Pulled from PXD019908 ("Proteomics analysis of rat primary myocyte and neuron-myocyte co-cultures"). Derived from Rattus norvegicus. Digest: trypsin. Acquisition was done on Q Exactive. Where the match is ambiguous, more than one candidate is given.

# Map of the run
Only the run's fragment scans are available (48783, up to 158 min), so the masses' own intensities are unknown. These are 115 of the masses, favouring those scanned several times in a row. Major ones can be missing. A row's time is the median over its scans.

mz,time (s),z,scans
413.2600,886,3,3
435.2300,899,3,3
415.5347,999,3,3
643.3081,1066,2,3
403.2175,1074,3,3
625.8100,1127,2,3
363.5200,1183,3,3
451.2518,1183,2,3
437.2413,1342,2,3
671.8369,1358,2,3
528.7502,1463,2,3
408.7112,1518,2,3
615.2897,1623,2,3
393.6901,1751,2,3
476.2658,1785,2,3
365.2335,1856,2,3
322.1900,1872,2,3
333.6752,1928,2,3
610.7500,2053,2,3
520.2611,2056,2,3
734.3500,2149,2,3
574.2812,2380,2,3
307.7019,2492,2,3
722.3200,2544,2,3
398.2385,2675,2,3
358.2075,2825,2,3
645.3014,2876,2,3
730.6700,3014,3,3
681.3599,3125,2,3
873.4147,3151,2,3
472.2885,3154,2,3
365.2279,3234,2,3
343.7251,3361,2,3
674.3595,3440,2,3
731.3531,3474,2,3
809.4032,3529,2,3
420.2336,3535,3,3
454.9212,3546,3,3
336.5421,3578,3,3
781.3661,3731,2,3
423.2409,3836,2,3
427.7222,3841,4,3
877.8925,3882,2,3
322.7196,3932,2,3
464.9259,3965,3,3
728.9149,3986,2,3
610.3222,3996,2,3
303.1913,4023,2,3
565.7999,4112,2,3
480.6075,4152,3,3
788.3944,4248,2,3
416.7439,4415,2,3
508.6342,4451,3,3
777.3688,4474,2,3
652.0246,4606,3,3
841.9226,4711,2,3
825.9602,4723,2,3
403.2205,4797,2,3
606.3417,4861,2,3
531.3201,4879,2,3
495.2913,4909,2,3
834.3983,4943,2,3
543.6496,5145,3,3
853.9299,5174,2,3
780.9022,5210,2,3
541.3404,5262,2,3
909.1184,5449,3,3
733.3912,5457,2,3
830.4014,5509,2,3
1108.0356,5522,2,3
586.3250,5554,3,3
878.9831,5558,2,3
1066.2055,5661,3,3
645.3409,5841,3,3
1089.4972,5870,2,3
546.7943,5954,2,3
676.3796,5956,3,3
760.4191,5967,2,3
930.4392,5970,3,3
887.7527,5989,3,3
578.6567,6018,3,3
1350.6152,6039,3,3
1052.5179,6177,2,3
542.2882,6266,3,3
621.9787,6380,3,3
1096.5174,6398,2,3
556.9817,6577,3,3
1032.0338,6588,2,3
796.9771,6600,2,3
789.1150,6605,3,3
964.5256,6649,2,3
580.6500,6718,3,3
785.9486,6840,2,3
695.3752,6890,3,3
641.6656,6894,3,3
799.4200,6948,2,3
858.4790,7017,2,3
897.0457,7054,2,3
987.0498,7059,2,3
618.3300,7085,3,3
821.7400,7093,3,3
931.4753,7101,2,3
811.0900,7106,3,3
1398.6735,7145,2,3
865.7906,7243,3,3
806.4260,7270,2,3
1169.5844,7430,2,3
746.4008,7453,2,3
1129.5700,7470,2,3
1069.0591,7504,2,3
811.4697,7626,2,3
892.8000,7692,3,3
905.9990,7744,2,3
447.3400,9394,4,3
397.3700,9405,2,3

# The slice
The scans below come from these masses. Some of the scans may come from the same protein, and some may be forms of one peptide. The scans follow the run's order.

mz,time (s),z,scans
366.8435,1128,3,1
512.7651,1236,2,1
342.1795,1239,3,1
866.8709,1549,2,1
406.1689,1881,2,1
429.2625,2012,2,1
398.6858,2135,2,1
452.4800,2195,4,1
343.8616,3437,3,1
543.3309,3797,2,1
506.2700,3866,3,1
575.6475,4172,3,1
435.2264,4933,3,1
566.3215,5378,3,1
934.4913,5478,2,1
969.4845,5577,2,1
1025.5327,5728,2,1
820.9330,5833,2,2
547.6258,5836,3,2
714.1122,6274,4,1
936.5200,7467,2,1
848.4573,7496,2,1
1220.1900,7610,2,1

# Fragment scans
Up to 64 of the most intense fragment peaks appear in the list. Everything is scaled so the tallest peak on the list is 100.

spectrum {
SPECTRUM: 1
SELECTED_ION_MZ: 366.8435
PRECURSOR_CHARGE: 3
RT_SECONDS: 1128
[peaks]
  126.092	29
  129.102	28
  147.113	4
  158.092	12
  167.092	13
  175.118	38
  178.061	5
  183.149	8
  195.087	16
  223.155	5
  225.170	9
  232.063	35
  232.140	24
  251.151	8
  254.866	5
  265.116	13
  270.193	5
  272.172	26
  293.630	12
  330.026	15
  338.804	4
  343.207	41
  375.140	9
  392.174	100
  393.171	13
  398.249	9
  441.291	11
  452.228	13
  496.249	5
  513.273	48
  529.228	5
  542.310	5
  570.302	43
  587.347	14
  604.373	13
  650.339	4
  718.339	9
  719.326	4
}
Potential peptides:
- RIAGDGHC[Carbamidomethyl]GR (confidence 0.99)
Protein: Ubiquitin-like modifier-activating enzyme 5 (Uba5, Q5M7A4)
Explained peaks: y1 = 175.118; y2 = 232.140; y3 = 392.174; y4 = 529.228; y4²⁺ = 265.116; y5²⁺ = 293.630; b2 = 270.193; b4 = 398.249; b5 = 513.273; b6 = 570.302; y1-NH3 = 158.092; y3-NH3 = 375.140; b5-NH3 = 496.249; internal-GH-CO = 167.092; internal-GH = 195.087

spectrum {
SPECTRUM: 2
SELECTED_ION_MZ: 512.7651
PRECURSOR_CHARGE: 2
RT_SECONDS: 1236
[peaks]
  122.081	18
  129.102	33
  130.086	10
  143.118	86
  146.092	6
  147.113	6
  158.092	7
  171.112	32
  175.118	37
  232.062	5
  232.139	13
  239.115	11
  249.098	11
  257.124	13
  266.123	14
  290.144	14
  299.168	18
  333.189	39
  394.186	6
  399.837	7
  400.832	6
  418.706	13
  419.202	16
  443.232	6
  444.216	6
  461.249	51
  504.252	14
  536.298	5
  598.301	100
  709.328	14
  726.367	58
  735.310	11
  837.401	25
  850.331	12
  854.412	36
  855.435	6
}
Potential peptides:
- GLQQHQTGR (confidence 0.99)
Protein: Mitochondrial inner membrane protein Mpv17 (Mpv17, Q5BK62)
Explained peaks: y1 = 175.118; y2 = 232.139; y3 = 333.189; y4 = 461.249; y5 = 598.301; y6 = 726.367; y7 = 854.412; b2 = 171.112; b3 = 299.168; y1-NH3 = 158.092; y4-H2O = 443.232; y4-NH3 = 444.216; y6-NH3 = 709.328; y7-NH3 = 837.401; y7-H2O²⁺ = 418.706; y7-NH3²⁺ = 419.202; a2 = 143.118; p-NH3²⁺ = 504.252; internal-QQ = 257.124; internal-QH = 266.123

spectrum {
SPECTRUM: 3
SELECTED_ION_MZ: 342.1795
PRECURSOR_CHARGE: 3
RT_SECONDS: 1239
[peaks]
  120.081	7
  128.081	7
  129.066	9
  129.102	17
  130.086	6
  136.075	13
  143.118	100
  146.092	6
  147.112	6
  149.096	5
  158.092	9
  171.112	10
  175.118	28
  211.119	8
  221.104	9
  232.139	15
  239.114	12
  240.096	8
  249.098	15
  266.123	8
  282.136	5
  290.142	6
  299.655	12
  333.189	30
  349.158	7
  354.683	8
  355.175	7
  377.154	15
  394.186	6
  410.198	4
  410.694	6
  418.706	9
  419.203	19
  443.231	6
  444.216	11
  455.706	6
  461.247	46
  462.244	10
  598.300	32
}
The same neutral mass as scan 2, in a different charge state and at about the same time. Recurring here: scan 2's b2, y1, y2, y3, y4 and y5.
Potential peptides:
- GLQQHQTGR (confidence 0.99)
Protein: Mitochondrial inner membrane protein Mpv17 (Mpv17, Q5BK62)
Explained peaks: y1 = 175.118; y2 = 232.139; y3 = 333.189; y4 = 461.247; y5 = 598.300; y5²⁺ = 299.655; b2 = 171.112; y1-NH3 = 158.092; y4-H2O = 443.231; y4-NH3 = 444.216; y6-H2O²⁺ = 354.683; y7-H2O²⁺ = 418.706; y7-NH3²⁺ = 419.203; b4-NH3 = 410.198; a2 = 143.118; internal-QH = 266.123

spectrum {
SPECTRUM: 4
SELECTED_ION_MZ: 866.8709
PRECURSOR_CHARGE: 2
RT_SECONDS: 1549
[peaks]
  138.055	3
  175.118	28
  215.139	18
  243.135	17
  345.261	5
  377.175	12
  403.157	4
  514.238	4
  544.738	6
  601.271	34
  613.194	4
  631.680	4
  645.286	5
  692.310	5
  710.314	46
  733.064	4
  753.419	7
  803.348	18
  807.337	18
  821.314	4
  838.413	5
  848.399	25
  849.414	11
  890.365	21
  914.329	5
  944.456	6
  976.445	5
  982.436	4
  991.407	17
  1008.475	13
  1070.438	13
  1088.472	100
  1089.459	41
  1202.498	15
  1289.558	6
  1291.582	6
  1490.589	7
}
Potential peptides:
- LESGGSNPTSSDSHSDR (confidence 0.99)
Protein: Protein phosphatase 1 regulatory subunit (Ppp1r12b, A6ICC9)
Explained peaks: y1 = 175.118; y3 = 377.175; y4 = 514.238; y5 = 601.271; y8 = 890.365; y9 = 991.407; y10 = 1088.472; y10²⁺ = 544.738; y11 = 1202.498; y12 = 1289.558; y15 = 1490.589; b2 = 243.135; b7 = 645.286; y10-H2O = 1070.438; a2 = 215.139

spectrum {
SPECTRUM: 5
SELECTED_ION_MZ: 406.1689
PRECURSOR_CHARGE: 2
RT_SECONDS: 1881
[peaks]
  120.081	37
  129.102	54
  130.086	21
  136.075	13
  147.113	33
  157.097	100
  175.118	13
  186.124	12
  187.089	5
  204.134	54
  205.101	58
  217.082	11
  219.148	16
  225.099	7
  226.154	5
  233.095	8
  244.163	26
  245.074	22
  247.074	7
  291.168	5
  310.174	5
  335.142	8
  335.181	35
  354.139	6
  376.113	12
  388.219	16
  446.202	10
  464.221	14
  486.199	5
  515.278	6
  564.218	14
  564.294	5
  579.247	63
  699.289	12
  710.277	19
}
Potential peptides:
- TMDEMGK (confidence 0.99)
Protein: Amine oxidase [flavin-containing] A (Maoa, P21396)
Explained peaks: y1 = 147.113; y2 = 204.134; y3 = 335.181; y4 = 464.221; y5 = 579.247; y6 = 710.277; b2 = 233.095; y1-H2O = 129.102; y1-NH3 = 130.086; y2-H2O = 186.124; y4-H2O = 446.202; a2 = 205.101; internal-MD = 247.074

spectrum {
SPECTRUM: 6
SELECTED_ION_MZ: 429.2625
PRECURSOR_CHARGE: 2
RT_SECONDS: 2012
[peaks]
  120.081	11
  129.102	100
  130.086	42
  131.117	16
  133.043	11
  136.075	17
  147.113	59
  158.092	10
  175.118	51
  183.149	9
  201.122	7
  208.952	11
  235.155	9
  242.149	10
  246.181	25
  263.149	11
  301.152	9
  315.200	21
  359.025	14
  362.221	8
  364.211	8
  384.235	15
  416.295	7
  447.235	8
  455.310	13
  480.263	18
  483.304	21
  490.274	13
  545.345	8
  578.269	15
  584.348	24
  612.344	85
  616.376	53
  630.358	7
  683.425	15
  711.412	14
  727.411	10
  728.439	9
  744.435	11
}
Potential peptides:
- RVQVEVK (confidence 0.90)
Protein: Kinesin family member 13B (Kif13b, A0ABK0LK29)
Explained peaks: y1 = 147.113; y2 = 246.181; b3 = 384.235; b4 = 483.304; b5 = 612.344; b6 = 711.412; y1-H2O = 129.102; y1-NH3 = 130.086; a4 = 455.310; a5 = 584.348

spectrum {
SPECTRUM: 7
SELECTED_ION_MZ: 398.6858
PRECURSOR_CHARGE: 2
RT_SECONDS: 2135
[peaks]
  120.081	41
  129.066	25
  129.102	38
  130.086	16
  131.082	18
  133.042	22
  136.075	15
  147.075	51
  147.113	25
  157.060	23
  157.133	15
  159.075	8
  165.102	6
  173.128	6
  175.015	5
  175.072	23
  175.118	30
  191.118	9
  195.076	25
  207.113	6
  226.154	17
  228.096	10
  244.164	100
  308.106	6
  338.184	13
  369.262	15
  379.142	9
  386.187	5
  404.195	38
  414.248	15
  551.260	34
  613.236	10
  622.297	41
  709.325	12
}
Potential peptides:
- SSAFC[Carbamidomethyl]PK (confidence 0.99)
Protein: Choline transporter-like protein 1 (Slc44a1, Q8VII6)
Explained peaks: y1 = 147.113; y2 = 244.164; y3 = 404.195; y4 = 551.260; y5 = 622.297; y6 = 709.325; b2 = 175.072; y1-H2O = 129.102; y1-NH3 = 130.086; y2-H2O = 226.154; b2-H2O = 157.060; b3-H2O = 228.096; a2 = 147.075; internal-SA-CO = 131.082; internal-SA = 159.075; internal-FC[Carbamidomethyl] = 308.106; internal-AFC[Carbamidomethyl] = 379.142; imm F = 120.081; imm C(cam) = 133.042

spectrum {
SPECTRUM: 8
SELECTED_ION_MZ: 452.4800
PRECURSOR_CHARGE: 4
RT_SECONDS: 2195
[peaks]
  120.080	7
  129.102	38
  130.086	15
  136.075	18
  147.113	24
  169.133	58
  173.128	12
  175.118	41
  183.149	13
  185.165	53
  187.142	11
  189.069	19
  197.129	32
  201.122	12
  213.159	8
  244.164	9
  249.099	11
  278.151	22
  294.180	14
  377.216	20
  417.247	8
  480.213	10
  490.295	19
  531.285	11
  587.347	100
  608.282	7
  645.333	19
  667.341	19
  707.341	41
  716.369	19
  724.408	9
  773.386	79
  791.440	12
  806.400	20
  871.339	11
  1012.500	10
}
Potential peptides:
- LVSTEHQC[Carbamidomethyl]QHPLTTR (confidence 0.90)
Protein: Latent transforming growth factor beta binding protein 3 (Ltbp3, A0A8I6AVC5)
Explained peaks: y1 = 175.118; y3 = 377.216; y4 = 490.295; y5 = 587.347; y5²⁺ = 294.180; y6 = 724.408; y8 = 1012.500; b2 = 213.159; b6 = 667.341; b12-NH3²⁺ = 707.341; a2 = 185.165

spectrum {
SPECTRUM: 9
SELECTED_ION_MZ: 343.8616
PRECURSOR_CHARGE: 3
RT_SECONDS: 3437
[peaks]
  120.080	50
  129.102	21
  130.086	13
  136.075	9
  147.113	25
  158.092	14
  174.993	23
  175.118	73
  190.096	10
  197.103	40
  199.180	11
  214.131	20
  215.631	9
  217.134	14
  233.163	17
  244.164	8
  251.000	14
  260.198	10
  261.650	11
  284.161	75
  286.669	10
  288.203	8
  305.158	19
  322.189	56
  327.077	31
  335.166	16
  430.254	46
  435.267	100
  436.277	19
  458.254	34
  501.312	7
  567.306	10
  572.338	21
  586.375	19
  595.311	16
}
Potential peptides:
- GRPFHLFR (confidence 0.99)
Protein: TBC1 domain family member 23 (Tbc1d23, D4AAH9)
Explained peaks: y1 = 175.118; y2 = 322.189; y3 = 435.267; y4 = 572.338; y4²⁺ = 286.669; b2 = 214.131; b4 = 458.254; b5 = 595.311; y1-NH3 = 158.092; y2-NH3 = 305.158; b2-NH3 = 197.103; a4 = 430.254; imm F = 120.080

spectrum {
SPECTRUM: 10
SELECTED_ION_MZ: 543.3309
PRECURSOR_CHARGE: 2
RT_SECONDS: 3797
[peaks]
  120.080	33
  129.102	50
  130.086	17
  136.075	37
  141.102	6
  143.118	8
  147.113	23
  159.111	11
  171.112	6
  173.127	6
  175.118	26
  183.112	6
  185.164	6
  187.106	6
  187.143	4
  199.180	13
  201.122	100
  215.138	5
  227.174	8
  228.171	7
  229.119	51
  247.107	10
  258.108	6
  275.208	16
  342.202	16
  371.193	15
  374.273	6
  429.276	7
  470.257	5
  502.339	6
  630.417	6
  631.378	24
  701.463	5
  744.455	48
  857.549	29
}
Potential peptides:
- DLLLEQVKK (confidence 0.99)
Protein: Protein phosphatase 1 regulatory subunit (Ppp1r12b, A6ICC9)
Explained peaks: y1 = 147.113; y2 = 275.208; y3 = 374.273; y4 = 502.339; y5 = 631.378; y6 = 744.455; y7 = 857.549; y7²⁺ = 429.276; b2 = 229.119; b3 = 342.202; y1-H2O = 129.102; y1-NH3 = 130.086; a2 = 201.122; internal-LL-CO = 199.180; internal-LL = 227.174; internal-VK = 228.171; internal-EQ = 258.108; internal-LEQ = 371.193; internal-LEQV = 470.257

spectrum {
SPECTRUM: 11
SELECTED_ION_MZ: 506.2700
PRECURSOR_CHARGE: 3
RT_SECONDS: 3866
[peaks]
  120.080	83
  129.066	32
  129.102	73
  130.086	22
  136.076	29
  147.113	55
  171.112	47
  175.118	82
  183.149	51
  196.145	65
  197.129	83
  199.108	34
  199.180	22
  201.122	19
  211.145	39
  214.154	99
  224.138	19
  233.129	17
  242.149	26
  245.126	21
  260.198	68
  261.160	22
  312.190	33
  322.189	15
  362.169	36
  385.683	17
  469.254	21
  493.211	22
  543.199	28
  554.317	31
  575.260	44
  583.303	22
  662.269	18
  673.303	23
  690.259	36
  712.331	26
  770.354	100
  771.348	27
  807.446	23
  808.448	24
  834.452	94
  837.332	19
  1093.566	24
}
Potential peptides: no confident match

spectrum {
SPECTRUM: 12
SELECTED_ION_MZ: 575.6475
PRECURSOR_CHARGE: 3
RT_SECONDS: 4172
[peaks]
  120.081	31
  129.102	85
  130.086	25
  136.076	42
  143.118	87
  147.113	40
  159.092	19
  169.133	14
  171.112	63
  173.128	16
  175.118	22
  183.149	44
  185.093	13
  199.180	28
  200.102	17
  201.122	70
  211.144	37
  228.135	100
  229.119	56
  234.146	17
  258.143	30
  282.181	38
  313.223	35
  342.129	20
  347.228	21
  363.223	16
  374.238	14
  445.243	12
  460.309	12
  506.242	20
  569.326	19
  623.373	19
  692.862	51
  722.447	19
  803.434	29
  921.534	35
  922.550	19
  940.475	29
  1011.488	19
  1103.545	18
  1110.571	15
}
Potential peptides:
- VAGIPLAYHSVQDVQK (confidence 0.99)
Protein: ADP-ribosylhydrolase ARH3 (Adprs, F7FP45)
Explained peaks: y1 = 147.113; y3 = 374.238; y7 = 803.434; y8 = 940.475; y9 = 1103.545; y12²⁺ = 692.862; b2 = 171.112; b3 = 228.135; y1-H2O = 129.102; y1-NH3 = 130.086; y2-NH3 = 258.143; a2 = 143.118; internal-IP-CO = 183.149; internal-IP = 211.144; internal-PLA = 282.181; internal-PLAY = 445.243; imm Y = 136.076

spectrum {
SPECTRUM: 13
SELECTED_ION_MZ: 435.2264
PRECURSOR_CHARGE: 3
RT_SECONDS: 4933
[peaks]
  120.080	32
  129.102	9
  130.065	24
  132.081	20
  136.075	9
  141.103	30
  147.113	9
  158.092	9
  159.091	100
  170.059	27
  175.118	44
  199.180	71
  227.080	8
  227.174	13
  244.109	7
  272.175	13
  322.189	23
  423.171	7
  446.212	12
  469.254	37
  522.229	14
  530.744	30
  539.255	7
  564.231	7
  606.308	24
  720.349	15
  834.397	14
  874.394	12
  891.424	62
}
Potential peptides:
- ILWGNNHFFR (confidence 0.99)
Protein: Kinesin family member 13B (Kif13b, A0ABK0LK29)
Explained peaks: y1 = 175.118; y2 = 322.189; y3 = 469.254; y4 = 606.308; y5 = 720.349; y6 = 834.397; y7 = 891.424; y7²⁺ = 446.212; y8²⁺ = 539.255; b2 = 227.174; y1-NH3 = 158.092; y7-NH3 = 874.394; y8-NH3²⁺ = 530.744; a2 = 199.180; internal-GNNH = 423.171; imm F = 120.080; imm W = 159.091

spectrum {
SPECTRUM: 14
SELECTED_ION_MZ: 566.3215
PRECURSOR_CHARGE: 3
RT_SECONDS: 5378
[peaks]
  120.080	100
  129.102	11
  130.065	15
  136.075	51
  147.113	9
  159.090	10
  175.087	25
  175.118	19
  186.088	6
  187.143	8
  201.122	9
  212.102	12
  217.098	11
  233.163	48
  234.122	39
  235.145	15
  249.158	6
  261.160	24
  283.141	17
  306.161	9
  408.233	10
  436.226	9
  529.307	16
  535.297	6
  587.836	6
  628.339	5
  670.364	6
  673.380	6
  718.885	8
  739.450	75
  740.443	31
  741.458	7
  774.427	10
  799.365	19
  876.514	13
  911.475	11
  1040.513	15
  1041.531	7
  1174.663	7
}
Potential peptides:
- FLYVGGALHPLPSGLR (confidence 0.90)
Protein: Amine oxidase (Ppox, D3ZVN7)
Explained peaks: y1 = 175.118; y5 = 529.307; y7 = 739.450; y12 = 1174.663; y12²⁺ = 587.836; b2 = 261.160; a2 = 233.163; internal-GGA = 186.088; imm F = 120.080; imm Y = 136.075

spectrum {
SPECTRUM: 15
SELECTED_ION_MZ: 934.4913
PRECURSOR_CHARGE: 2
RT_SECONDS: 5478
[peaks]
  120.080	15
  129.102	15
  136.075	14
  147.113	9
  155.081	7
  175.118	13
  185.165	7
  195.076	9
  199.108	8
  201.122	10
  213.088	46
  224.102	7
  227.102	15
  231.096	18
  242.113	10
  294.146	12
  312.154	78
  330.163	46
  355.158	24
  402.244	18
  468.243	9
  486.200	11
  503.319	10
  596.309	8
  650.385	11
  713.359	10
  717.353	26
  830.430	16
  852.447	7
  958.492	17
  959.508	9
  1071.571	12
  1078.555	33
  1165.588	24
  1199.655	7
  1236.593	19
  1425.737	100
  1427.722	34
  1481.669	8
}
Potential peptides:
- ETVIPEQLQIAEDNLR (confidence 0.99)
Protein: Choline transporter-like protein 1 (Slc44a1, Q8VII6)
Explained peaks: y1 = 175.118; y3 = 402.244; y6 = 717.353; y7 = 830.430; y8 = 958.492; y9 = 1071.571; y12 = 1425.737; y12²⁺ = 713.359; b2 = 231.096; b3 = 330.163; b2-H2O = 213.088; b3-H2O = 312.154; internal-PE-CO = 199.108; internal-TV = 201.122; internal-PE = 227.102; internal-PEQ = 355.158; internal-IPEQ = 468.243
Probably mixed in: GPSFNMASPESDFGVSLK, charge 2, m/z 935.44; its peaks: y1 = 147.113; b2 = 155.081; b3 = 242.113; y5 = 503.319; y6 = 650.385; y8 = 852.447

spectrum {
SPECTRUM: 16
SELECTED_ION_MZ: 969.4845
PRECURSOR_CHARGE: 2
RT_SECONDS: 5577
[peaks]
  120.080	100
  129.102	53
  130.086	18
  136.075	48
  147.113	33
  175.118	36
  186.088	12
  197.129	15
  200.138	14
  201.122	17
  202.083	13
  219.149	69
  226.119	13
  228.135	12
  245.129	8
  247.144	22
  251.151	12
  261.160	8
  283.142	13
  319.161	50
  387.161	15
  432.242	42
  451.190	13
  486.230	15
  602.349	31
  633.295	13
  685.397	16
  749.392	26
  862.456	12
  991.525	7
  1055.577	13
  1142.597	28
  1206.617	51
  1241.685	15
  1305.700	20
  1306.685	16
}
Potential peptides:
- FVGGSGQVSEQIM[Oxidation]GLLGDK (confidence 0.99)
Protein: Amine oxidase [flavin-containing] A (Maoa, P21396)
Explained peaks: y1 = 147.113; y3 = 319.161; y4 = 432.242; y6 = 602.349; y7 = 749.392; y8 = 862.456; y11 = 1206.617; b2 = 247.144; b7 = 633.295; y1-H2O = 129.102; y1-NH3 = 130.086; y10-CH4SO = 1055.577; y11-CH4SO = 1142.597; a2 = 219.149; internal-GQ = 186.088; internal-QV-CO = 200.138; internal-GGS = 202.083; internal-QV = 228.135; imm F = 120.080

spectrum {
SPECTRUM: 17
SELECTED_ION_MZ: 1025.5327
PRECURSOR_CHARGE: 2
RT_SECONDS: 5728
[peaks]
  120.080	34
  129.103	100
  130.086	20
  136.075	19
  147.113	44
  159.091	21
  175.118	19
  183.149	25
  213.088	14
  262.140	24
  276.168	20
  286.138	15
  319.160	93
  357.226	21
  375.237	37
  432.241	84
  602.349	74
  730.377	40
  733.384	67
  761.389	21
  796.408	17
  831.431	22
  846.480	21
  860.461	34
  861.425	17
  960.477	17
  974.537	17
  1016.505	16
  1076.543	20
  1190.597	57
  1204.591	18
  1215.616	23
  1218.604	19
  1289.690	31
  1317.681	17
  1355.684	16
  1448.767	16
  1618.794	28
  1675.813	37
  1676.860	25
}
Relative to scan 16, the neutral mass is about 112.10 Da heavier. Shared peaks include scan 16's y1, y3, y4 and y6. Shifted by that mass: scan 16's y8 to 974.537 (y9 here).
Potential peptides:
- KFVGGSGQVSEQIMGLLGDK (confidence 0.99)
Protein: Amine oxidase [flavin-containing] A (Maoa, P21396)
Explained peaks: y1 = 147.113; y2 = 262.140; y3 = 319.160; y4 = 432.241; y6 = 602.349; y7 = 733.384; y8 = 846.480; y9 = 974.537; y11 = 1190.597; y12 = 1289.690; y17 = 1675.813; b2 = 276.168; b3 = 375.237; b8 = 761.389; b9 = 860.461; b11 = 1076.543; b12 = 1204.591; b13 = 1317.681; b16 = 1618.794; y1-H2O = 129.103; y1-NH3 = 130.086; b3-H2O = 357.226; internal-LGD = 286.138; imm F = 120.080

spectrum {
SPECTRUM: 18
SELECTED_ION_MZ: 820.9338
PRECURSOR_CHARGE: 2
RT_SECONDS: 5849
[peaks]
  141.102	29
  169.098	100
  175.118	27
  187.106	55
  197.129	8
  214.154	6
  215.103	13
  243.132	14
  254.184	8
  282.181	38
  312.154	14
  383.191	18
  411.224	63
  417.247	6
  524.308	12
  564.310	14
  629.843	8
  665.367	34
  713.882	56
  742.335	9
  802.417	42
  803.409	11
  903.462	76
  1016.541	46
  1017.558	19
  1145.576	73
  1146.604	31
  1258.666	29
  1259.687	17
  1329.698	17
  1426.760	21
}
Potential peptides:
- DVPAIEITHTFLER (confidence 0.99)
Protein: Amine oxidase [flavin-containing] A (Maoa, P21396)
Explained peaks: y1 = 175.118; y3 = 417.247; y4 = 564.310; y5 = 665.367; y6 = 802.417; y7 = 903.462; y8 = 1016.541; y9 = 1145.576; y10 = 1258.666; y10²⁺ = 629.843; y11 = 1329.698; y12 = 1426.760; y12²⁺ = 713.882; b2 = 215.103; b3 = 312.154; b4 = 383.191; a2 = 187.106; internal-PA-CO = 141.102; internal-PA = 169.098; internal-VP = 197.129; internal-IE = 243.132; internal-PAI = 282.181; internal-PAIE = 411.224; internal-PAIEI = 524.308

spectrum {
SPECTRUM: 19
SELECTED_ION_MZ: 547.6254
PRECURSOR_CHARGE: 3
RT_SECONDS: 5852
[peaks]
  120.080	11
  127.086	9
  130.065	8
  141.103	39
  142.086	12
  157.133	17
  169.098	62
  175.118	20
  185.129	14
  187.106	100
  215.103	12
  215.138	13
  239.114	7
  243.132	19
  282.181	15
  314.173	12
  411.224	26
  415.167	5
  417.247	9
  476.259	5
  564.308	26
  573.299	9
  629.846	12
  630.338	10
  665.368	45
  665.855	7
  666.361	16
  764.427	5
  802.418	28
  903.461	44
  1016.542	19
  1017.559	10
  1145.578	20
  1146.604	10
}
The same neutral mass as scan 18, at another charge and at about the same time. Recurring here: that scan's y3, y4, y5, y6, y7, y8, y9 and y10²⁺.
Potential peptides:
- DVPAIEITHTFLER (confidence 0.99)
Protein: Amine oxidase [flavin-containing] A (Maoa, P21396)
Explained peaks: y1 = 175.118; y3 = 417.247; y4 = 564.308; y5 = 665.368; y6 = 802.418; y7 = 903.461; y8 = 1016.542; y9 = 1145.578; y9²⁺ = 573.299; y10²⁺ = 629.846; y12³⁺ = 476.259; b2 = 215.103; a2 = 187.106; internal-PA-CO = 141.103; internal-AI-CO = 157.133; internal-PA = 169.098; internal-AI = 185.129; internal-IT = 215.138; internal-TH = 239.114; internal-IE = 243.132; internal-PAI = 282.181; internal-PAIE = 411.224; imm F = 120.080

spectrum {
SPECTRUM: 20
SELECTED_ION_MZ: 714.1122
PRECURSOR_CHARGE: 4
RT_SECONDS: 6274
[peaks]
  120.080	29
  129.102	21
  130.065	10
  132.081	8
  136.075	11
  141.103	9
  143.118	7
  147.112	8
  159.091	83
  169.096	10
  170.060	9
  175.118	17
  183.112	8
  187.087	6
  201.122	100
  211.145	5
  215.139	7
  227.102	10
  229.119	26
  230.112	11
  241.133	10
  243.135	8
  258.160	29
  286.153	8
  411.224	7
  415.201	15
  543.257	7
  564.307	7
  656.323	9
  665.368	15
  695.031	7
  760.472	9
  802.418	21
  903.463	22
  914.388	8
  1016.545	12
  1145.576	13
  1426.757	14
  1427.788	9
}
Against scan 19, this peptide measures about 1212.57 Da heavier. The peaks in common include scan 19's y1, y4, y5, y6, y7, y8 and y9.
Potential peptides:
- DIWVEEPESKDVPAIEITHTFLER (confidence 0.90)
Protein: Amine oxidase [flavin-containing] A (Maoa, P21396)
Explained peaks: y1 = 175.118; y4 = 564.307; y5 = 665.368; y6 = 802.418; y7 = 903.463; y8 = 1016.545; y9 = 1145.576; y12 = 1426.757; b2 = 229.119; b3 = 415.201; y2-H2O = 286.153; a2 = 201.122; internal-PA-CO = 141.103; internal-PA = 169.096; internal-IT = 215.139; internal-EP = 227.102; internal-IE = 243.135; internal-PAIE = 411.224; internal-PESKDV = 656.323; imm F = 120.080; imm W = 159.091

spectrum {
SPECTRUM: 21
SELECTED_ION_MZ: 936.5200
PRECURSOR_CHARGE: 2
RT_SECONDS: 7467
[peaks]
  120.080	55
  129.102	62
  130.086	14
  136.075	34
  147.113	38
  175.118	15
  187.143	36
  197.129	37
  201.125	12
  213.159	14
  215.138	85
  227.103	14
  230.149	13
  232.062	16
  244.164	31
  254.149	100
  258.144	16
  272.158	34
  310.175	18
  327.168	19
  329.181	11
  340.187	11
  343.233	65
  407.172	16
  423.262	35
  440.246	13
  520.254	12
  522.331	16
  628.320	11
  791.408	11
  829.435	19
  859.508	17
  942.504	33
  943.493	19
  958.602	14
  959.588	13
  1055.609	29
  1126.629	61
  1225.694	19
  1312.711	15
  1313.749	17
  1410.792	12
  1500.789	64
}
Potential peptides:
- ITGVSTSVALLC[Carbamidomethyl]FVLYK via the M+1 peak (confidence 0.99)
Protein: Amine oxidase [flavin-containing] A (Maoa, P21396)
Explained peaks: y1 = 147.113; y2 = 310.175; y3 = 423.262; y4 = 522.331; y6 = 829.435; y7 = 942.504; y8 = 1055.609; y9 = 1126.629; y10 = 1225.694; y11 = 1312.711; y13 = 1500.789; b2 = 215.138; b3 = 272.158; y1-H2O = 129.102; y1-NH3 = 130.086; b2-H2O = 197.129; b3-H2O = 254.149; b5-H2O = 440.246; b7-H2O = 628.320; a2 = 187.143; a3 = 244.164; internal-VL = 213.159; internal-TGV = 258.144; internal-C[Carbamidomethyl]FV = 407.172; internal-LC[Carbamidomethyl]FV = 520.254; imm F = 120.080; imm Y = 136.075

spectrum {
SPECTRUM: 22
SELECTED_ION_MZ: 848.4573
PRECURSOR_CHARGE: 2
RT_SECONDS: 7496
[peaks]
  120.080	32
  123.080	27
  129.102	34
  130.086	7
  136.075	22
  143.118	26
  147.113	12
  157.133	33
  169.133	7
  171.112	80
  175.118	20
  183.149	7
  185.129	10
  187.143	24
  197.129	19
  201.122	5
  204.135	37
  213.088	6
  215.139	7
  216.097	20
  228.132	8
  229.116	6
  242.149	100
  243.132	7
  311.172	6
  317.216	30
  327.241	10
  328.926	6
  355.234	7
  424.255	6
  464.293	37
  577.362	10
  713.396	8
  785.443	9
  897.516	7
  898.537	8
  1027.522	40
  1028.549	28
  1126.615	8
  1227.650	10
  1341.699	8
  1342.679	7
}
Potential peptides:
- VAAINTVGDFMLFLGK (confidence 0.99)
Protein: Choline transporter-like protein 1 (Slc44a1, Q8VII6)
Explained peaks: y1 = 147.113; y2 = 204.135; y3 = 317.216; y4 = 464.293; y5 = 577.362; y9 = 1027.522; y10 = 1126.615; y11 = 1227.650; y12 = 1341.699; b2 = 171.112; b3 = 242.149; b4 = 355.234; y1-H2O = 129.102; y1-NH3 = 130.086; a2 = 143.118; a4 = 327.241; internal-AI-CO = 157.133; internal-AI = 185.129; internal-TV = 201.122; internal-NT = 216.097; internal-IN = 228.132; imm F = 120.080

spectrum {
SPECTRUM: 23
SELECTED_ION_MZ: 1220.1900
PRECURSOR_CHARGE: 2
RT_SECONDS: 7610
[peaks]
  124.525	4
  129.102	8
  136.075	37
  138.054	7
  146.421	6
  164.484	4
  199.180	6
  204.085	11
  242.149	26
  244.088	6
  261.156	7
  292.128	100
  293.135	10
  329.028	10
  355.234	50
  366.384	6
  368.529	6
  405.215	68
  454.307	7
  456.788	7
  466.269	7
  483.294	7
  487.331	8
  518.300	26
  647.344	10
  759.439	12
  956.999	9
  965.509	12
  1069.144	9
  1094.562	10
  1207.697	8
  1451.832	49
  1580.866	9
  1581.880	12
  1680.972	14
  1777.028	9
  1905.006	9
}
Potential peptides: no reliable match

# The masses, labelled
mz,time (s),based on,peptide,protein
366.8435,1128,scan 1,RIAGDGHC[Carbamidomethyl]GR,Uba5
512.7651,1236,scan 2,GLQQHQTGR,Mpv17
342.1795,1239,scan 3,GLQQHQTGR,Mpv17
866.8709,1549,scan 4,LESGGSNPTSSDSHSDR,Ppp1r12b
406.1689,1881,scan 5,TMDEMGK,Maoa
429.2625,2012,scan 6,RVQVEVK,Kif13b
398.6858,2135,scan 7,SSAFC[Carbamidomethyl]PK,Slc44a1
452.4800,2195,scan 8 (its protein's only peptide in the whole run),LVSTEHQC[Carbamidomethyl]QHPLTTR,Ltbp3 (rests on one peptide)
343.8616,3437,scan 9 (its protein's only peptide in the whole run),GRPFHLFR,Tbc1d23 (rests on one peptide)
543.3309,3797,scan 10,DLLLEQVKK,Ppp1r12b
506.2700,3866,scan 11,unknown,-
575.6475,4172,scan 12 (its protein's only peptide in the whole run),VAGIPLAYHSVQDVQK,Adprs (rests on one peptide)
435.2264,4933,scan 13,ILWGNNHFFR,Kif13b
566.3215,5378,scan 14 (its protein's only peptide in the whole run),FLYVGGALHPLPSGLR,Ppox (rests on one peptide)
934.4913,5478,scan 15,ETVIPEQLQIAEDNLR,Slc44a1
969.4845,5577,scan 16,FVGGSGQVSEQIM[Oxidation]GLLGDK,Maoa
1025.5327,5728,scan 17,KFVGGSGQVSEQIMGLLGDK,Maoa
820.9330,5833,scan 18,DVPAIEITHTFLER,Maoa
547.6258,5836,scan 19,DVPAIEITHTFLER,Maoa
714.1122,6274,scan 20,DIWVEEPESKDVPAIEITHTFLER,Maoa
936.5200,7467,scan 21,ITGVSTSVALLC[Carbamidomethyl]FVLYK via the M+1 peak,Maoa
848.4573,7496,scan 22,VAAINTVGDFMLFLGK,Slc44a1
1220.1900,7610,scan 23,unknown,-

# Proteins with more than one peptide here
- Scans 4 and 10: 2 peptides of Protein phosphatase 1 regulatory subunit (Ppp1r12b, A6ICC9). These scans cover residues 171-179 and 832-848 of its 993 residues.
- Scans 5, 16, 17, 18, 19, 20 and 21: 6 peptides of Amine oxidase [flavin-containing] A (Maoa, P21396). These scans cover residues 130-136, 218-237, 470-493 and 504-520 of its 526 residues.
- Scans 6 and 13: 2 peptides of Kinesin family member 13B (Kif13b, A0ABK0LK29). These scans cover residues 606-615 and 1104-1110 of its 1917 residues.
- Scans 7, 15 and 22: 3 peptides of Choline transporter-like protein 1 (Slc44a1, Q8VII6). These scans cover residues 154-160, 271-286 and 528-543 of its 656 residues.